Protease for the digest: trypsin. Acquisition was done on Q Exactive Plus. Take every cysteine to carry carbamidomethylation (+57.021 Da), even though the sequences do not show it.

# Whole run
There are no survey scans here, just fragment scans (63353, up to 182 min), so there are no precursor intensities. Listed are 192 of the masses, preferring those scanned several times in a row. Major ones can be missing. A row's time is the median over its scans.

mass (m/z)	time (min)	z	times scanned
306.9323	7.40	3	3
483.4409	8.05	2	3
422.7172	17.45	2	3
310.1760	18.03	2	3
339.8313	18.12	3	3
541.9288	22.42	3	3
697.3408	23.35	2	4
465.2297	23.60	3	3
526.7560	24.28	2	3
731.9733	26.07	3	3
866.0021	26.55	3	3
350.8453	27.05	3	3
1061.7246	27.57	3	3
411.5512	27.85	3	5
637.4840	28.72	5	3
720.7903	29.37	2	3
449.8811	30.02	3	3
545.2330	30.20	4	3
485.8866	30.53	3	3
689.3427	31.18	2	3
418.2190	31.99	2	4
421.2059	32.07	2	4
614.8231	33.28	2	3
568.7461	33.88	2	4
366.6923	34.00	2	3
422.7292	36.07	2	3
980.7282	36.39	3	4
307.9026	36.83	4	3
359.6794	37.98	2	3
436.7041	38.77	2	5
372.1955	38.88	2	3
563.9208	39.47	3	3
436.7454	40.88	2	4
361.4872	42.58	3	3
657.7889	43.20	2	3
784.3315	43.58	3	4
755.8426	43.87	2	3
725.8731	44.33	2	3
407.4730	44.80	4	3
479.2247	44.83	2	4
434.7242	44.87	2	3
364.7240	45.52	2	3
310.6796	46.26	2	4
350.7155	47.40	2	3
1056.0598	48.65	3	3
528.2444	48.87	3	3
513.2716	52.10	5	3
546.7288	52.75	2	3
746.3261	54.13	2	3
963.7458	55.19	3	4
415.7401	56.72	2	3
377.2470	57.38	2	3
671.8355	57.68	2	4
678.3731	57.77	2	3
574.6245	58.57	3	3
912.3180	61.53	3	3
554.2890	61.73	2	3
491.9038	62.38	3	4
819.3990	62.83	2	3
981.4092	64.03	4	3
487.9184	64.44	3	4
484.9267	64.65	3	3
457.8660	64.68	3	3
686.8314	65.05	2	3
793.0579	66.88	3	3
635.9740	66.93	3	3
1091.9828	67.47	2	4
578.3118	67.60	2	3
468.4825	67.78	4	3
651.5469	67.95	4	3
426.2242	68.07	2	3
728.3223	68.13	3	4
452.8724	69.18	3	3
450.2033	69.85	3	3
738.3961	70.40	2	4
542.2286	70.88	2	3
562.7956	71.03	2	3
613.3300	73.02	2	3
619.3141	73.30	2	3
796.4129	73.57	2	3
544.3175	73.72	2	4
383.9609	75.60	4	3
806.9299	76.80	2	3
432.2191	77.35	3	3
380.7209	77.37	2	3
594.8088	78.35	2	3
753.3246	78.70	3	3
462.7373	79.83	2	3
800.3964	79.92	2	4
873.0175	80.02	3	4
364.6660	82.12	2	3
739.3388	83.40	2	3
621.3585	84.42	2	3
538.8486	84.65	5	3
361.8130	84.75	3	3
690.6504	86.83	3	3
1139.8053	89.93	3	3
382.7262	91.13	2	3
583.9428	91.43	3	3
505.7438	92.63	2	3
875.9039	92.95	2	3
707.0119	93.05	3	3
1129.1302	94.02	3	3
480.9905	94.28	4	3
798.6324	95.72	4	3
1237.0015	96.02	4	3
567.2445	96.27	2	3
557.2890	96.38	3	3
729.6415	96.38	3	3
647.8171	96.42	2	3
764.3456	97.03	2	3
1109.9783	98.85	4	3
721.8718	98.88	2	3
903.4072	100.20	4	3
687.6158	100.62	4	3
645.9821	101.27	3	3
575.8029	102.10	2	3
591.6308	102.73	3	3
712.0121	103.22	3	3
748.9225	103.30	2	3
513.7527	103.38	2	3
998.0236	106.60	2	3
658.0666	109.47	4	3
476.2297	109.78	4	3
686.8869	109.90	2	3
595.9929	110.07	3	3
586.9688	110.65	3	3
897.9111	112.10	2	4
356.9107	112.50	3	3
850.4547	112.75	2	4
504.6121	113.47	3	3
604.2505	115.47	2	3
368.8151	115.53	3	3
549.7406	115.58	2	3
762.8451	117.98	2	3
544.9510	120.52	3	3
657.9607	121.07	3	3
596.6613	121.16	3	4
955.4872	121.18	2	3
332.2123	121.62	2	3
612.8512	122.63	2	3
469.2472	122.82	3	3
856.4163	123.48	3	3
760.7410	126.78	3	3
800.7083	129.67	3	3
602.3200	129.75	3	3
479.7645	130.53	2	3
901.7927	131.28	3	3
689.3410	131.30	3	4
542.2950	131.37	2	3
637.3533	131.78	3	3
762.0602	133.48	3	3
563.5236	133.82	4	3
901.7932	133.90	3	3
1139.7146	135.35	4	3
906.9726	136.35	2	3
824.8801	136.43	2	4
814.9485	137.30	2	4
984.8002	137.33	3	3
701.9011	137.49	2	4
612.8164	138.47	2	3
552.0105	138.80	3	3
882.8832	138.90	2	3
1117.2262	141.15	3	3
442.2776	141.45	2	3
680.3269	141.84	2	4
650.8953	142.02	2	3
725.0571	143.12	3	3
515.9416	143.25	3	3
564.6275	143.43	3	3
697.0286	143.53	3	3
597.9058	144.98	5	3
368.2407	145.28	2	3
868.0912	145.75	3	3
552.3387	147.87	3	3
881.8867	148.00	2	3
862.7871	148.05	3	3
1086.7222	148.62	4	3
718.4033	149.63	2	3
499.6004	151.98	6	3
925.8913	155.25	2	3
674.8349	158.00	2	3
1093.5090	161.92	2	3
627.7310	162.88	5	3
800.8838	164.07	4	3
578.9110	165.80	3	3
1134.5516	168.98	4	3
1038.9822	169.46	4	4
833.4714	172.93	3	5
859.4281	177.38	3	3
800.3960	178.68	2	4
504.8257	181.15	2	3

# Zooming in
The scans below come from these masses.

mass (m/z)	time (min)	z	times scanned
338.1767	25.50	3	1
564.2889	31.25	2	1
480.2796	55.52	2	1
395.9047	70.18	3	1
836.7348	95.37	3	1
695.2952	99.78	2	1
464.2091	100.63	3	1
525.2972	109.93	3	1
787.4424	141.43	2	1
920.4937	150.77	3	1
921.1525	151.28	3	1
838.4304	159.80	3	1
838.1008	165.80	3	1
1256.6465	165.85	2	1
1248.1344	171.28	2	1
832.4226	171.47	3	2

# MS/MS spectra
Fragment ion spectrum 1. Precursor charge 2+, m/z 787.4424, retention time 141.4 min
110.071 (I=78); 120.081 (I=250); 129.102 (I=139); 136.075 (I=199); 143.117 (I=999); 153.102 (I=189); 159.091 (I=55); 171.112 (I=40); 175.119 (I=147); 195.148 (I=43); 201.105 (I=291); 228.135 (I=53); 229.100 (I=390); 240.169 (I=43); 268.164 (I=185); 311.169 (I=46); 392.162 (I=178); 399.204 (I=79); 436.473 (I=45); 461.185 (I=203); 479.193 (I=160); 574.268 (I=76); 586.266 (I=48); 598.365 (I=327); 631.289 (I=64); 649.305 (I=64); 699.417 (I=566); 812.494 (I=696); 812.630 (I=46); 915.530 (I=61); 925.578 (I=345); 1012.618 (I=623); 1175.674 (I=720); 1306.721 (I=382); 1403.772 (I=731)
Matched peaks:
  136.075 imm(Y)
  143.117 a(2)
  153.102 b(2)-H2O
  171.112 b(2)
  175.119 y(1)
  201.105 int(PM-CO)
  229.100 int(PM)
  240.169 a(3)
  268.164 b(3)
  311.169 int(PNV)
  392.162 int(PMY)
  399.204 b(4)
  479.193 int(PMYS)
  598.365 y(5)
  631.289 b(6)-H2O
  649.305 b(6)
  699.417 y(6)
  812.494 y(7)
  925.578 y(8)
  1012.618 y(9)
  1175.674 y(10)
  1306.721 y(11)
  1403.772 y(12)
Rank 1: GIPMYSIITPNVLR
Estimated confidence: very strong, 99%

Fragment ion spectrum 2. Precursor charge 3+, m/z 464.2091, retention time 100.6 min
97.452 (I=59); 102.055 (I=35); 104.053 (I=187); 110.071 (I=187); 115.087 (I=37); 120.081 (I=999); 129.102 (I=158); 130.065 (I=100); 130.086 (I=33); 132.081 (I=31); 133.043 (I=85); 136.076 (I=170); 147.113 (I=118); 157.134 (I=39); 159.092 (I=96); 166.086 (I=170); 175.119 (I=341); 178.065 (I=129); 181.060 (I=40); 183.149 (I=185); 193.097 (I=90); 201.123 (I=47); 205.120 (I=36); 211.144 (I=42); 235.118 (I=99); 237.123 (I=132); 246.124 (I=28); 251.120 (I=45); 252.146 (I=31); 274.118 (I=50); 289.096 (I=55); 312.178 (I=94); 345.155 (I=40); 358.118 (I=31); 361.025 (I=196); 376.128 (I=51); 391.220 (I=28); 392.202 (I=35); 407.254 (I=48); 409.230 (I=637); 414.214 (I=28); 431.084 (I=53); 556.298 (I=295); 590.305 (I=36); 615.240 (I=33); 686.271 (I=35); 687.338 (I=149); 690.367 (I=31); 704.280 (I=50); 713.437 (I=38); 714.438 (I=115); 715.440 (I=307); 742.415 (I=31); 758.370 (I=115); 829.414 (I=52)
Matched peaks:
  104.053 imm(M)
  110.071 imm(H)
  120.081 imm(F)
  133.043 a(1)
  159.092 imm(W)
  175.119 y(1)
  205.120 y(3)²⁺
  235.118 int(PH)
  246.124 int(SW-CO)
  274.118 int(SW)
  289.096 b(2)
  312.178 y(2)
  345.155 int(SWA)
  358.118 b(3)-H2O
  376.128 b(3)
  391.220 y(3)-H2O
  392.202 y(3)-NH3
  409.230 y(3)
  556.298 y(4)
  615.240 b(5)-H2O
  686.271 b(6)-H2O
  687.338 y(5)
  704.280 b(6)
  758.370 y(6)
  829.414 y(7)
Rank 1: CQSWAAMFPHR
Estimated confidence: very strong, 99%

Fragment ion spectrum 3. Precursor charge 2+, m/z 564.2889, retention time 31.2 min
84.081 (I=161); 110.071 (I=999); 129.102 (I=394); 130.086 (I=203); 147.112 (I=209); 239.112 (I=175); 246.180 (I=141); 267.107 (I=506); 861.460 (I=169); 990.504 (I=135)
Matched peaks:
  84.081 imm(K-NH3)
  110.071 imm(H)
  129.102 y(1)-H2O
  130.086 y(1)-NH3
  147.112 y(1)
  239.112 a(2)
  246.180 y(2)
  267.107 b(2)
  861.460 y(8)
  990.504 y(9)
Rank 1: HESQVDSVVK
Estimated confidence: strong, 90%

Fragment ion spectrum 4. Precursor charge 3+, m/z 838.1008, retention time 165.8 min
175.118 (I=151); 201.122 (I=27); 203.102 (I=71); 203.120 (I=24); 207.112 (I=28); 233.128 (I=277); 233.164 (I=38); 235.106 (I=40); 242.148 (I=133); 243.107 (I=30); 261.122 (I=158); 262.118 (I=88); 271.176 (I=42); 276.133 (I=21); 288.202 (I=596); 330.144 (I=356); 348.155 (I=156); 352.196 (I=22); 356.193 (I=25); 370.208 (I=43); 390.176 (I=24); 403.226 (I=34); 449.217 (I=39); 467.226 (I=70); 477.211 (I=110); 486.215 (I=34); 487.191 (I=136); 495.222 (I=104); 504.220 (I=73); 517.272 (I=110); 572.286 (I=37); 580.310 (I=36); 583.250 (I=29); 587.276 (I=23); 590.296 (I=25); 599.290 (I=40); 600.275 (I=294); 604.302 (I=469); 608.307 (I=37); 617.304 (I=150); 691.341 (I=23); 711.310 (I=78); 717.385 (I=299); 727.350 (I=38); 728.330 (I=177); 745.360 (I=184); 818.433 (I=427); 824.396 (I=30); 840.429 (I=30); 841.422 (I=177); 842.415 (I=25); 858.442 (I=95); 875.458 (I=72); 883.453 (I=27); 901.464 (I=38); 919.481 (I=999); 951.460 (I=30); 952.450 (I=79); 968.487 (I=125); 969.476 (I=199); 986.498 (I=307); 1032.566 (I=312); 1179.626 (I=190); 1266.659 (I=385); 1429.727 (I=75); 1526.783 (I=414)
Matched peaks:
  175.118 y(1)
  201.122 int(LS)
  203.102 int(TT)
  207.112 int(SF-CO)
  233.128 int(PY-CO)
  235.106 int(SF)
  242.148 int(LQ)
  243.107 b(2)
  261.122 int(PY)
  262.118 int(NF)
  271.176 y(2)-NH3
  288.202 y(2)
  330.144 int(PYS-H2O)
  348.155 int(PYS)
  356.193 int(NLQ)
  370.208 int(QLQ)
  390.176 b(3)
  403.226 y(3)
  487.191 b(4)-NH3
  495.222 int(PYSF)
  504.220 b(4)
  517.272 y(4)
  587.276 y(5)-NH3
  599.290 b(5)-H2O
  600.275 b(5)-NH3
  604.302 y(5)
  608.307 int(PYSFI)
  617.304 b(5)
  717.385 y(6)
  727.350 b(6)-H2O
  728.330 b(6)-NH3
  745.360 b(6)
  818.433 y(7)
  840.429 b(7)-H2O
  841.422 b(7)-NH3
  858.442 b(7)
  875.458 y(15)-H2O²⁺
  901.464 y(8)-H2O
  919.481 y(8)
  968.487 b(8)-H2O
  969.476 b(8)-NH3
  986.498 b(8)
  1032.566 y(9)
  1179.626 y(10)
  1266.659 y(11)
  1429.727 y(12)
  1526.783 y(13)
Rank 1: QNFNLQLQPYSFITTLSNDLR
Estimated confidence: very strong, 99%

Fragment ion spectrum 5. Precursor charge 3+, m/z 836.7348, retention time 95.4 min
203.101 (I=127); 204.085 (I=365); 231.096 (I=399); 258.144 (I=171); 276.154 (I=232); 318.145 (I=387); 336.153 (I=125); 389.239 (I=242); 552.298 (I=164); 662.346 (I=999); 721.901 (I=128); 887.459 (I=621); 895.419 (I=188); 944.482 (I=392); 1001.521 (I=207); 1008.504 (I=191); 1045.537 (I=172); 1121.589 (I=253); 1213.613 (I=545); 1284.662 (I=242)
Matched peaks:
  318.145 b(3)-H2O
  336.153 b(3)
  662.346 y(6)
  887.459 y(9)
  944.482 y(10)
  1045.537 y(11)
  1213.613 y(13)
  1284.662 y(14)
Rank 1: SFTLASSSDN[Deamidated]GVGAPATGPGAPGPYTK
Estimated confidence: strong, 90%

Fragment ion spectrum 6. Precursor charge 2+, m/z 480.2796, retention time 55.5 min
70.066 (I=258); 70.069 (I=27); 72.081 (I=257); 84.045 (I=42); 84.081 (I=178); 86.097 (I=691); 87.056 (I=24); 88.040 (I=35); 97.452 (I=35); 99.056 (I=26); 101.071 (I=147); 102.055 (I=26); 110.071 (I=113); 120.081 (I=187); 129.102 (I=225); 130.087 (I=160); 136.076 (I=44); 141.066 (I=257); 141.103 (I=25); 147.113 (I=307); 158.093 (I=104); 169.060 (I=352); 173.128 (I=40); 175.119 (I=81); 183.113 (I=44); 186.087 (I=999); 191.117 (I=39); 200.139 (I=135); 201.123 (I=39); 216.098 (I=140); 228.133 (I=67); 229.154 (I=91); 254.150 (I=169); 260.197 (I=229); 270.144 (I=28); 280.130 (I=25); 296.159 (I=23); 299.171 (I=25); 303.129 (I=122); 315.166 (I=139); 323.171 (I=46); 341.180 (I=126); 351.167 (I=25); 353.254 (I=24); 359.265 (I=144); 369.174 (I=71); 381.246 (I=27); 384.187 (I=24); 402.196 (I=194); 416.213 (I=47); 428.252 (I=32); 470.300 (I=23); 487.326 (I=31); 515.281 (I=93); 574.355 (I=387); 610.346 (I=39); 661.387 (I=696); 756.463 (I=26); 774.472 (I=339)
Matched peaks:
  72.081 imm(V)
  84.045 imm(Q-NH3)
  84.081 imm(K-NH3)
  86.097 imm(L/I)
  87.056 imm(N)
  101.071 imm(Q)
  129.102 y(1)-H2O
  130.087 y(1)-NH3
  147.113 y(1)
  158.093 a(2)
  169.060 b(2)-NH3
  173.128 int(LS-CO)
  183.113 int(LS-H2O)
  186.087 b(2)
  200.139 int(NL-CO)
  201.123 int(LS)
  216.098 int(SQ)
  228.133 int(NL)
  260.197 y(2)
  299.171 b(3)
  303.129 int(SSQ)
  315.166 int(NLS)
  359.265 y(3)
  369.174 b(4)-NH3
  402.196 int(NLSS)
  416.213 int(LSSQ)
  428.252 int(SQVL)
  470.300 y(4)-NH3
  487.326 y(4)
  574.355 y(5)
  661.387 y(6)
  756.463 y(7)-H2O
  774.472 y(7)
Rank 1: ANLSSQVLK
Estimated confidence: very strong, 99%

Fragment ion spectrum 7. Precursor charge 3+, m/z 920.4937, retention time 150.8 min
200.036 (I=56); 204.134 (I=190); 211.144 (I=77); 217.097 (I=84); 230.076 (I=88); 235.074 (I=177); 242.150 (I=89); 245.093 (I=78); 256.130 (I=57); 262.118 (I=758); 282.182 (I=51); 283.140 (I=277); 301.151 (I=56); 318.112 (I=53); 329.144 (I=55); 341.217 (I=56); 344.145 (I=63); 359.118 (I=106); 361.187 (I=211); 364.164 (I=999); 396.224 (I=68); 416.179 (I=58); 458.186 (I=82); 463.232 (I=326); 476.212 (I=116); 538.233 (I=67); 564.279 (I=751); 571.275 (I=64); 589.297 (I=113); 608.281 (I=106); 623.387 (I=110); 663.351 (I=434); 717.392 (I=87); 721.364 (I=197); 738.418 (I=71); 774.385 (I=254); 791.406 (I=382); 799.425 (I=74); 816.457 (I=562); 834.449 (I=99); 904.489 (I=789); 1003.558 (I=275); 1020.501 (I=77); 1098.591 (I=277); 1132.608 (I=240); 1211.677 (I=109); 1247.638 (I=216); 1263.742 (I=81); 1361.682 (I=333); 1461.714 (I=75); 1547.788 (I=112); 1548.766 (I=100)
Matched peaks:
  204.134 y(2)
  230.076 int(ND)
  242.150 int(LQ)
  245.093 b(2)-NH3
  262.118 b(2)
  283.140 int(PNA)
  301.151 int(SVN)
  329.144 int(NVD)
  341.217 int(VLQ)
  344.145 int(DEV)
  359.118 int(NDE)
  361.187 b(3)
  364.164 y(3)
  396.224 int(PNAI)
  416.179 int(SVND)
  458.186 int(VNDE)
  463.232 y(4)
  476.212 b(4)
  564.279 y(5)
  589.297 b(5)
  663.351 y(6)
  717.392 b(6)
  774.385 y(14)²⁺
  791.406 y(7)
  816.457 b(7)
  904.489 y(8)
  1003.558 y(9)
  1098.591 b(10)
  1132.608 y(10)
  1211.677 b(11)
  1247.638 y(11)
  1361.682 y(12)
Rank 1: FNVDLKVPNAISVNDEVLQVTVCGK with an M+1 precursor
Estimated confidence: strong, 90%

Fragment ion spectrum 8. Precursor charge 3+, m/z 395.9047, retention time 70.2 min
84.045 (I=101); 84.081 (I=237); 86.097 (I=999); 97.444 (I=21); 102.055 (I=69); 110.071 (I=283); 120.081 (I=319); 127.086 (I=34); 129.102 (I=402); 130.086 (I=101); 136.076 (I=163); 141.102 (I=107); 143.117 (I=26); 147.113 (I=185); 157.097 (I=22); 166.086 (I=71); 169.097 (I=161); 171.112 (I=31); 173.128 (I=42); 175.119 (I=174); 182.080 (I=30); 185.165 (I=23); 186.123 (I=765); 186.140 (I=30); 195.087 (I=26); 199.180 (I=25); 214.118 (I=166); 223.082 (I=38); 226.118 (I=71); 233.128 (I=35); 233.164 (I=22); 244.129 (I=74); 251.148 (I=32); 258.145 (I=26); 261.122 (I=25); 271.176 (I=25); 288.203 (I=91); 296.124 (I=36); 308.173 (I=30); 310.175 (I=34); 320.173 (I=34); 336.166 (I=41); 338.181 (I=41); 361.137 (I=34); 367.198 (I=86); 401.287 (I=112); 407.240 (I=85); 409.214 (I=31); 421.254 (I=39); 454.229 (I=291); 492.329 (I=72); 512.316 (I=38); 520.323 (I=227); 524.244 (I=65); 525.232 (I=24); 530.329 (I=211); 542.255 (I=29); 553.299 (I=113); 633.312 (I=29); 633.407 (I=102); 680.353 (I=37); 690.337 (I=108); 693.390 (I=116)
Matched peaks:
  84.081 imm(K-NH3)
  86.097 imm(L/I)
  110.071 imm(H)
  129.102 y(1)-H2O
  130.086 y(1)-NH3
  136.076 imm(Y)
  147.113 y(1)
  199.180 a(2)
  226.118 int(VSG-H2O)
  244.129 int(VSG)
  308.173 int(LHG)
  310.175 y(2)
  367.198 y(3)
  407.240 int(LHGV)
  421.254 b(4)
  454.229 y(4)
  492.329 a(5)
  520.323 b(5)
  553.299 y(5)
  633.407 b(6)
Rank 1: ILHGVIVSGYK
Estimated confidence: very strong, 99%

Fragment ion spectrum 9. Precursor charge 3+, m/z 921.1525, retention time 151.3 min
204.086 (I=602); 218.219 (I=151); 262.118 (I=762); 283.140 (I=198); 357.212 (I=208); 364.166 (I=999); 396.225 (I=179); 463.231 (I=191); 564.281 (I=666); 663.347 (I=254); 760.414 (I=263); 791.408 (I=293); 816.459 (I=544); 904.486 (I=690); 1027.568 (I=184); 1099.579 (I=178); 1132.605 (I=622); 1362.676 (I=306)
Matched peaks:
  262.118 b(2)
  357.212 int(DLK)
  364.166 y(3)
  463.231 y(4)
  564.281 y(5)
  663.347 y(6)
  791.408 y(7)
  816.459 b(7)
  904.486 y(8)
  1099.579 b(10)
  1132.605 y(10)
Rank 1: FNVDLKVPN[Deamidated]AISVNDEVLQVTVCGK with an M+2 precursor
Estimated confidence: weak, 60%
Next best: FNVDLKVPNAISVN[Deamidated]DEVLQVTVCGK with an M+2 precursor (very weak, 25%); FNVDLKVPNAISVNDEVLQVTVCGK with an M+3 precursor (very weak, 5%)

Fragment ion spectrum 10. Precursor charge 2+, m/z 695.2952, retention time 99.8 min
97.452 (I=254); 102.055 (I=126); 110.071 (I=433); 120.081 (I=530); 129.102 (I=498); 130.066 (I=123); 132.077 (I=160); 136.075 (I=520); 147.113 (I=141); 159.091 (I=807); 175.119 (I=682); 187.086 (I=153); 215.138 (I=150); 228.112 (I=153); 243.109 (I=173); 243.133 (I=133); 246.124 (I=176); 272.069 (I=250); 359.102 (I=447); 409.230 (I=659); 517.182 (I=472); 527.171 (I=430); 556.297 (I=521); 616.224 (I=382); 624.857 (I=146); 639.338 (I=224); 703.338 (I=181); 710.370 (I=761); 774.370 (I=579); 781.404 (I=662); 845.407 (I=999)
Against scan 2, the neutral mass is about 1.03 Da lighter. Recurring here: scan 2's y(1), y(3) and y(4).
Matched peaks:
  110.071 imm(H)
  120.081 imm(F)
  159.091 imm(W)
  175.119 y(1)
  272.069 b(2)
  359.102 b(3)
  409.230 y(3)
  527.171 b(4)-H2O
  556.297 y(4)
  616.224 b(5)
  639.338 y(5)-CH4SO
  703.338 y(5)
  710.370 y(6)-CH4SO
  774.370 y(6)
  781.404 y(7)-CH4SO
  845.407 y(7)
Rank 1: CQ[Ammonia-loss]SWAAM[Oxidation]FPHR
Estimated confidence: moderate, 75%

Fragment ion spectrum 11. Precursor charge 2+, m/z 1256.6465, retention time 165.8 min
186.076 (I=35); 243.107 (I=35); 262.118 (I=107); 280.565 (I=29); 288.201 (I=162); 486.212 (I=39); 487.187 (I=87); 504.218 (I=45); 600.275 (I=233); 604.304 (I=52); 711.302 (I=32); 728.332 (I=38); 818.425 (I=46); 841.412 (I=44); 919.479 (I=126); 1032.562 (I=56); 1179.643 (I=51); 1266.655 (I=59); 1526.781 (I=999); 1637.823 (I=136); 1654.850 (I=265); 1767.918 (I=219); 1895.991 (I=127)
The same neutral mass as scan 4, in a different charge state and at about the same time. Shared peaks include that scan's y(2), y(5), y(7), y(8), y(9), y(10), y(11) and y(13).
Matched peaks:
  243.107 b(2)
  262.118 int(NF)
  288.201 y(2)
  486.212 b(4)-H2O
  487.187 b(4)-NH3
  504.218 b(4)
  600.275 b(5)-NH3
  604.304 y(5)
  728.332 b(6)-NH3
  818.425 y(7)
  841.412 b(7)-NH3
  919.479 y(8)
  1032.562 y(9)
  1179.643 y(10)
  1266.655 y(11)
  1526.781 y(13)
  1637.823 y(14)-NH3
  1654.850 y(14)
  1767.918 y(15)
  1895.991 y(16)
Rank 1: QNFNLQLQPYSFITTLSNDLR
Estimated confidence: very strong, 99%

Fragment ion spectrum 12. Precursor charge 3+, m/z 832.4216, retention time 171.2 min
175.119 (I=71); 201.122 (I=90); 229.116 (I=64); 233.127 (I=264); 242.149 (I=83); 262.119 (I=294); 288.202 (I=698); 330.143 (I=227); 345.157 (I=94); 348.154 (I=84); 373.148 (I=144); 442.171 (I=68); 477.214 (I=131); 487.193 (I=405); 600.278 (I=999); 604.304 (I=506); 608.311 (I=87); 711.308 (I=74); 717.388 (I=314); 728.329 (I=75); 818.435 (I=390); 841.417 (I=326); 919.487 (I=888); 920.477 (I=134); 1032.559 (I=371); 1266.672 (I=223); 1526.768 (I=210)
Against scan 11, this peptide measures about 17.04 Da lighter. The peaks in common include that scan's y(2), y(5), y(7), y(8), y(9), y(11) and y(13). Shifted by that mass: scan 11's b(4) to 487.193.
Matched peaks:
  175.119 y(1)
  201.122 int(LS)
  229.116 int(DL)
  242.149 int(LQ)
  262.119 int(NF)
  288.202 y(2)
  330.143 int(PYS-H2O)
  345.157 a(3)
  348.154 int(PYS)
  373.148 b(3)
  487.193 b(4)
  600.278 b(5)
  604.304 y(5)
  608.311 int(PYSFI)
  711.308 b(6)-NH3
  717.388 y(6)
  728.329 b(6)
  818.435 y(7)
  841.417 b(7)
  919.487 y(8)
  1032.559 y(9)
  1266.672 y(11)
  1526.768 y(13)
Rank 1: [Gln->pyro-Glu]-QNFNLQLQPYSFITTLSNDLR
Estimated confidence: very strong, 99%

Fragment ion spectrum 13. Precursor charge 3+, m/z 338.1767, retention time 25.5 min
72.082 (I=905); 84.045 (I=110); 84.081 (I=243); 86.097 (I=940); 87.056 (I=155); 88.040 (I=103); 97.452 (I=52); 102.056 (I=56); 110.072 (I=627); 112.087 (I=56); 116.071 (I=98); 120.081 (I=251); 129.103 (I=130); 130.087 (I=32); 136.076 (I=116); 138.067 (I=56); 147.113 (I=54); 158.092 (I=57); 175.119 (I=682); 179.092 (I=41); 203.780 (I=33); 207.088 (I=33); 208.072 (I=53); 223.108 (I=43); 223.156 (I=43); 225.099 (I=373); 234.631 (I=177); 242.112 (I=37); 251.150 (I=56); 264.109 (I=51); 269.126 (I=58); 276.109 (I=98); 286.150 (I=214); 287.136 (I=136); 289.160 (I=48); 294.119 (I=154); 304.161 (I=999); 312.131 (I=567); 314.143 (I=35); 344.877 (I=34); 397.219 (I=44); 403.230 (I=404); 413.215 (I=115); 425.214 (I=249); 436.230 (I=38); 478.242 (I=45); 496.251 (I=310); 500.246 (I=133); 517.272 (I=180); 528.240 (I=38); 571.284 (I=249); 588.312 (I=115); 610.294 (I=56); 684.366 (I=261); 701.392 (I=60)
Matched peaks:
  72.082 imm(V)
  84.045 imm(E-H2O)
  86.097 imm(L/I)
  87.056 imm(N)
  102.056 imm(E)
  110.072 imm(H)
  112.087 imm(R-NH3)
  158.092 y(1)-NH3
  175.119 y(1)
  207.088 int(SH-H2O)
  223.156 int(HI-CO)
  225.099 int(SH)
  251.150 int(HI)
  286.150 y(2)-H2O
  287.136 y(2)-NH3
  294.119 b(3)-H2O
  304.161 y(2)
  312.131 b(3)
  397.219 a(4)
  403.230 y(3)
  425.214 b(4)
  436.230 int(HIAN)
  478.242 b(5)-H2O
  496.251 b(5)
  500.246 y(4)-NH3
  517.272 y(4)
  571.284 y(5)-NH3
  588.312 y(5)
  610.294 b(6)
  684.366 y(6)-NH3
  701.392 y(6)
Rank 1: SSHIANVER
Estimated confidence: strong, 95%
Next best: SHSIANVER (very weak, 5%)

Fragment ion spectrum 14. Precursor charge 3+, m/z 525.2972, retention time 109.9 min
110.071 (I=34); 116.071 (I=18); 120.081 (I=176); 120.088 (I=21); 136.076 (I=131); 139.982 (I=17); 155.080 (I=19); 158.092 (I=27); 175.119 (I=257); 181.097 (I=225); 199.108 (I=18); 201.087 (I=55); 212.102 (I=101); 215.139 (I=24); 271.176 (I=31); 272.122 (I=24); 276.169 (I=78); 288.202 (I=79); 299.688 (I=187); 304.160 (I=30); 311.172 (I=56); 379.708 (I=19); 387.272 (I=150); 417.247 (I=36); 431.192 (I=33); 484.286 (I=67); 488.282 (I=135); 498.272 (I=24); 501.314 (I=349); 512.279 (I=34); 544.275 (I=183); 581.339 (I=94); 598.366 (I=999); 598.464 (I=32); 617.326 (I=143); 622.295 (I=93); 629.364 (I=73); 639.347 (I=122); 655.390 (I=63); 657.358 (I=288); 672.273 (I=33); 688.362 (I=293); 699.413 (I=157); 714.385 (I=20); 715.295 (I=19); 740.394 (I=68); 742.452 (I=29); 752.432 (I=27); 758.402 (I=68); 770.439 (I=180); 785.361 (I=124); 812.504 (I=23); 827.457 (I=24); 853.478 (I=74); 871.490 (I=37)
The same neutral mass as scan 1, at another charge, but 32 min earlier. The peaks in common include scan 1's y(1), y(5), y(6) and y(7).
Matched peaks:
  136.076 imm(Y)
  158.092 y(1)-NH3
  175.119 y(1)
  181.097 int(TP-H2O)
  199.108 int(TP)
  212.102 int(PN)
  215.139 int(IT)
  271.176 y(2)-NH3
  288.202 y(2)
  299.688 y(5)²⁺
  311.172 int(PNV)
  387.272 y(3)
  484.286 y(4)-NH3
  501.314 y(4)
  581.339 y(5)-NH3
  598.366 y(5)
  699.413 y(6)
  812.504 y(7)
Rank 1: GIPMYSIITPNVLR
Estimated confidence: very strong, 99%

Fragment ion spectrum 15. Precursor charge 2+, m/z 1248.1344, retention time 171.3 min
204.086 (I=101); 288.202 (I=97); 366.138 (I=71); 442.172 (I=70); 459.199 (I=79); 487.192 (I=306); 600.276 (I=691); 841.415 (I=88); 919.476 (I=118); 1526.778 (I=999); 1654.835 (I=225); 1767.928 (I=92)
Same neutral mass as scan 12, in a different charge state and at about the same time. Recurring here: that scan's b(4), b(5), b(7), y(2), y(8) and y(13).
Matched peaks:
  288.202 y(2)
  459.199 a(4)
  487.192 b(4)
  600.276 b(5)
  841.415 b(7)
  919.476 y(8)
  1526.778 y(13)
  1654.835 y(14)
  1767.928 y(15)
Rank 1: [Gln->pyro-Glu]-QNFNLQLQPYSFITTLSNDLR
Estimated confidence: strong, 90%

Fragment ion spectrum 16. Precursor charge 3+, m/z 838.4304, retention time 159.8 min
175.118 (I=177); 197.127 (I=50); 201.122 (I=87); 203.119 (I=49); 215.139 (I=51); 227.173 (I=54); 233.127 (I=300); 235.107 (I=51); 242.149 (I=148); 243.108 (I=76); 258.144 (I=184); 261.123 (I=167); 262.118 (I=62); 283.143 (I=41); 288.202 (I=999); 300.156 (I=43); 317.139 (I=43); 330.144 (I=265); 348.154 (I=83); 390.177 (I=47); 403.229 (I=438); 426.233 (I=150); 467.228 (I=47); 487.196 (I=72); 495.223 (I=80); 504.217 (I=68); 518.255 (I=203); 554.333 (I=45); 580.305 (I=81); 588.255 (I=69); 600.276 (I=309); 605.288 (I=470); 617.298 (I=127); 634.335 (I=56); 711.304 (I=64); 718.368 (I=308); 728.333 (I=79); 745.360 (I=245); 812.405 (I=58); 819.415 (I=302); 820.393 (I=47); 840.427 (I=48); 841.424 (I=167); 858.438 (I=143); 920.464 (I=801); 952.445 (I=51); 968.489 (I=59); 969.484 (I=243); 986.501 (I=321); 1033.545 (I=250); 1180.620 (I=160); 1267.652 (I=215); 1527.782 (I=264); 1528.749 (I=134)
Compared with scan 4, the neutral mass is about 0.99 Da heavier. The peaks in common include that scan's b(4), b(5), b(6), b(7), b(8), y(1), y(2) and y(3). Moved by the same mass: scan 4's y(4) to 518.255, y(5) to 605.288, y(6) to 718.368, y(7) to 819.415, y(8) to 920.464.
Matched peaks:
  175.118 y(1)
  197.127 int(IT-H2O)
  201.122 int(LS)
  215.139 int(IT)
  233.127 int(PY-CO)
  235.107 int(SF)
  242.149 int(LQ)
  243.108 b(2)
  261.123 int(PY)
  262.118 int(NF)
  288.202 y(2)
  330.144 int(PYS-H2O)
  348.154 int(PYS)
  390.177 b(3)
  403.229 y(3)
  487.196 b(4)-NH3
  495.223 int(PYSF)
  504.217 b(4)
  518.255 y(4)
  588.255 y(5)-NH3
  600.276 b(5)-NH3
  605.288 y(5)
  617.298 b(5)
  634.335 y(11)²⁺
  718.368 y(6)
  728.333 b(6)-NH3
  745.360 b(6)
  819.415 y(7)
  840.427 b(7)-H2O
  841.424 b(7)-NH3
  858.438 b(7)
  920.464 y(8)
  968.489 b(8)-H2O
  969.484 b(8)-NH3
  986.501 b(8)
  1033.545 y(9)
  1180.620 y(10)
  1267.652 y(11)
  1527.782 y(13)
Rank 1: QNFNLQLQPYSFITTLSN[Deamidated]DLR
Estimated confidence: very strong, 99%

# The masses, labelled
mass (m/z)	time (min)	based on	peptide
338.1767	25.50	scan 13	SSHIANVER
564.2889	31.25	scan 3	HESQVDSVVK
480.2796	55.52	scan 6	ANLSSQVLK
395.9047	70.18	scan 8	ILHGVIVSGYK
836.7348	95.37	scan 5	SFTLASSSDN[Deamidated]GVGAPATGPGAPGPYTK
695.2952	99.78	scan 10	CQ[Ammonia-loss]SWAAM[Oxidation]FPHR (uncertain)
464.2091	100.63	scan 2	CQSWAAMFPHR
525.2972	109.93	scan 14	GIPMYSIITPNVLR
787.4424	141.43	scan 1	GIPMYSIITPNVLR
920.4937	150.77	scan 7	FNVDLKVPNAISVNDEVLQVTVCGK with an M+1 precursor
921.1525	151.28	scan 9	FNVDLKVPN[Deamidated]AISVNDEVLQVTVCGK with an M+2 precursor (uncertain)
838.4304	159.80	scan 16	QNFNLQLQPYSFITTLSN[Deamidated]DLR
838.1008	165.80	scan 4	QNFNLQLQPYSFITTLSNDLR
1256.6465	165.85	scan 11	QNFNLQLQPYSFITTLSNDLR
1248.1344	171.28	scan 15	[Gln->pyro-Glu]-QNFNLQLQPYSFITTLSNDLR
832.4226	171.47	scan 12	[Gln->pyro-Glu]-QNFNLQLQPYSFITTLSNDLR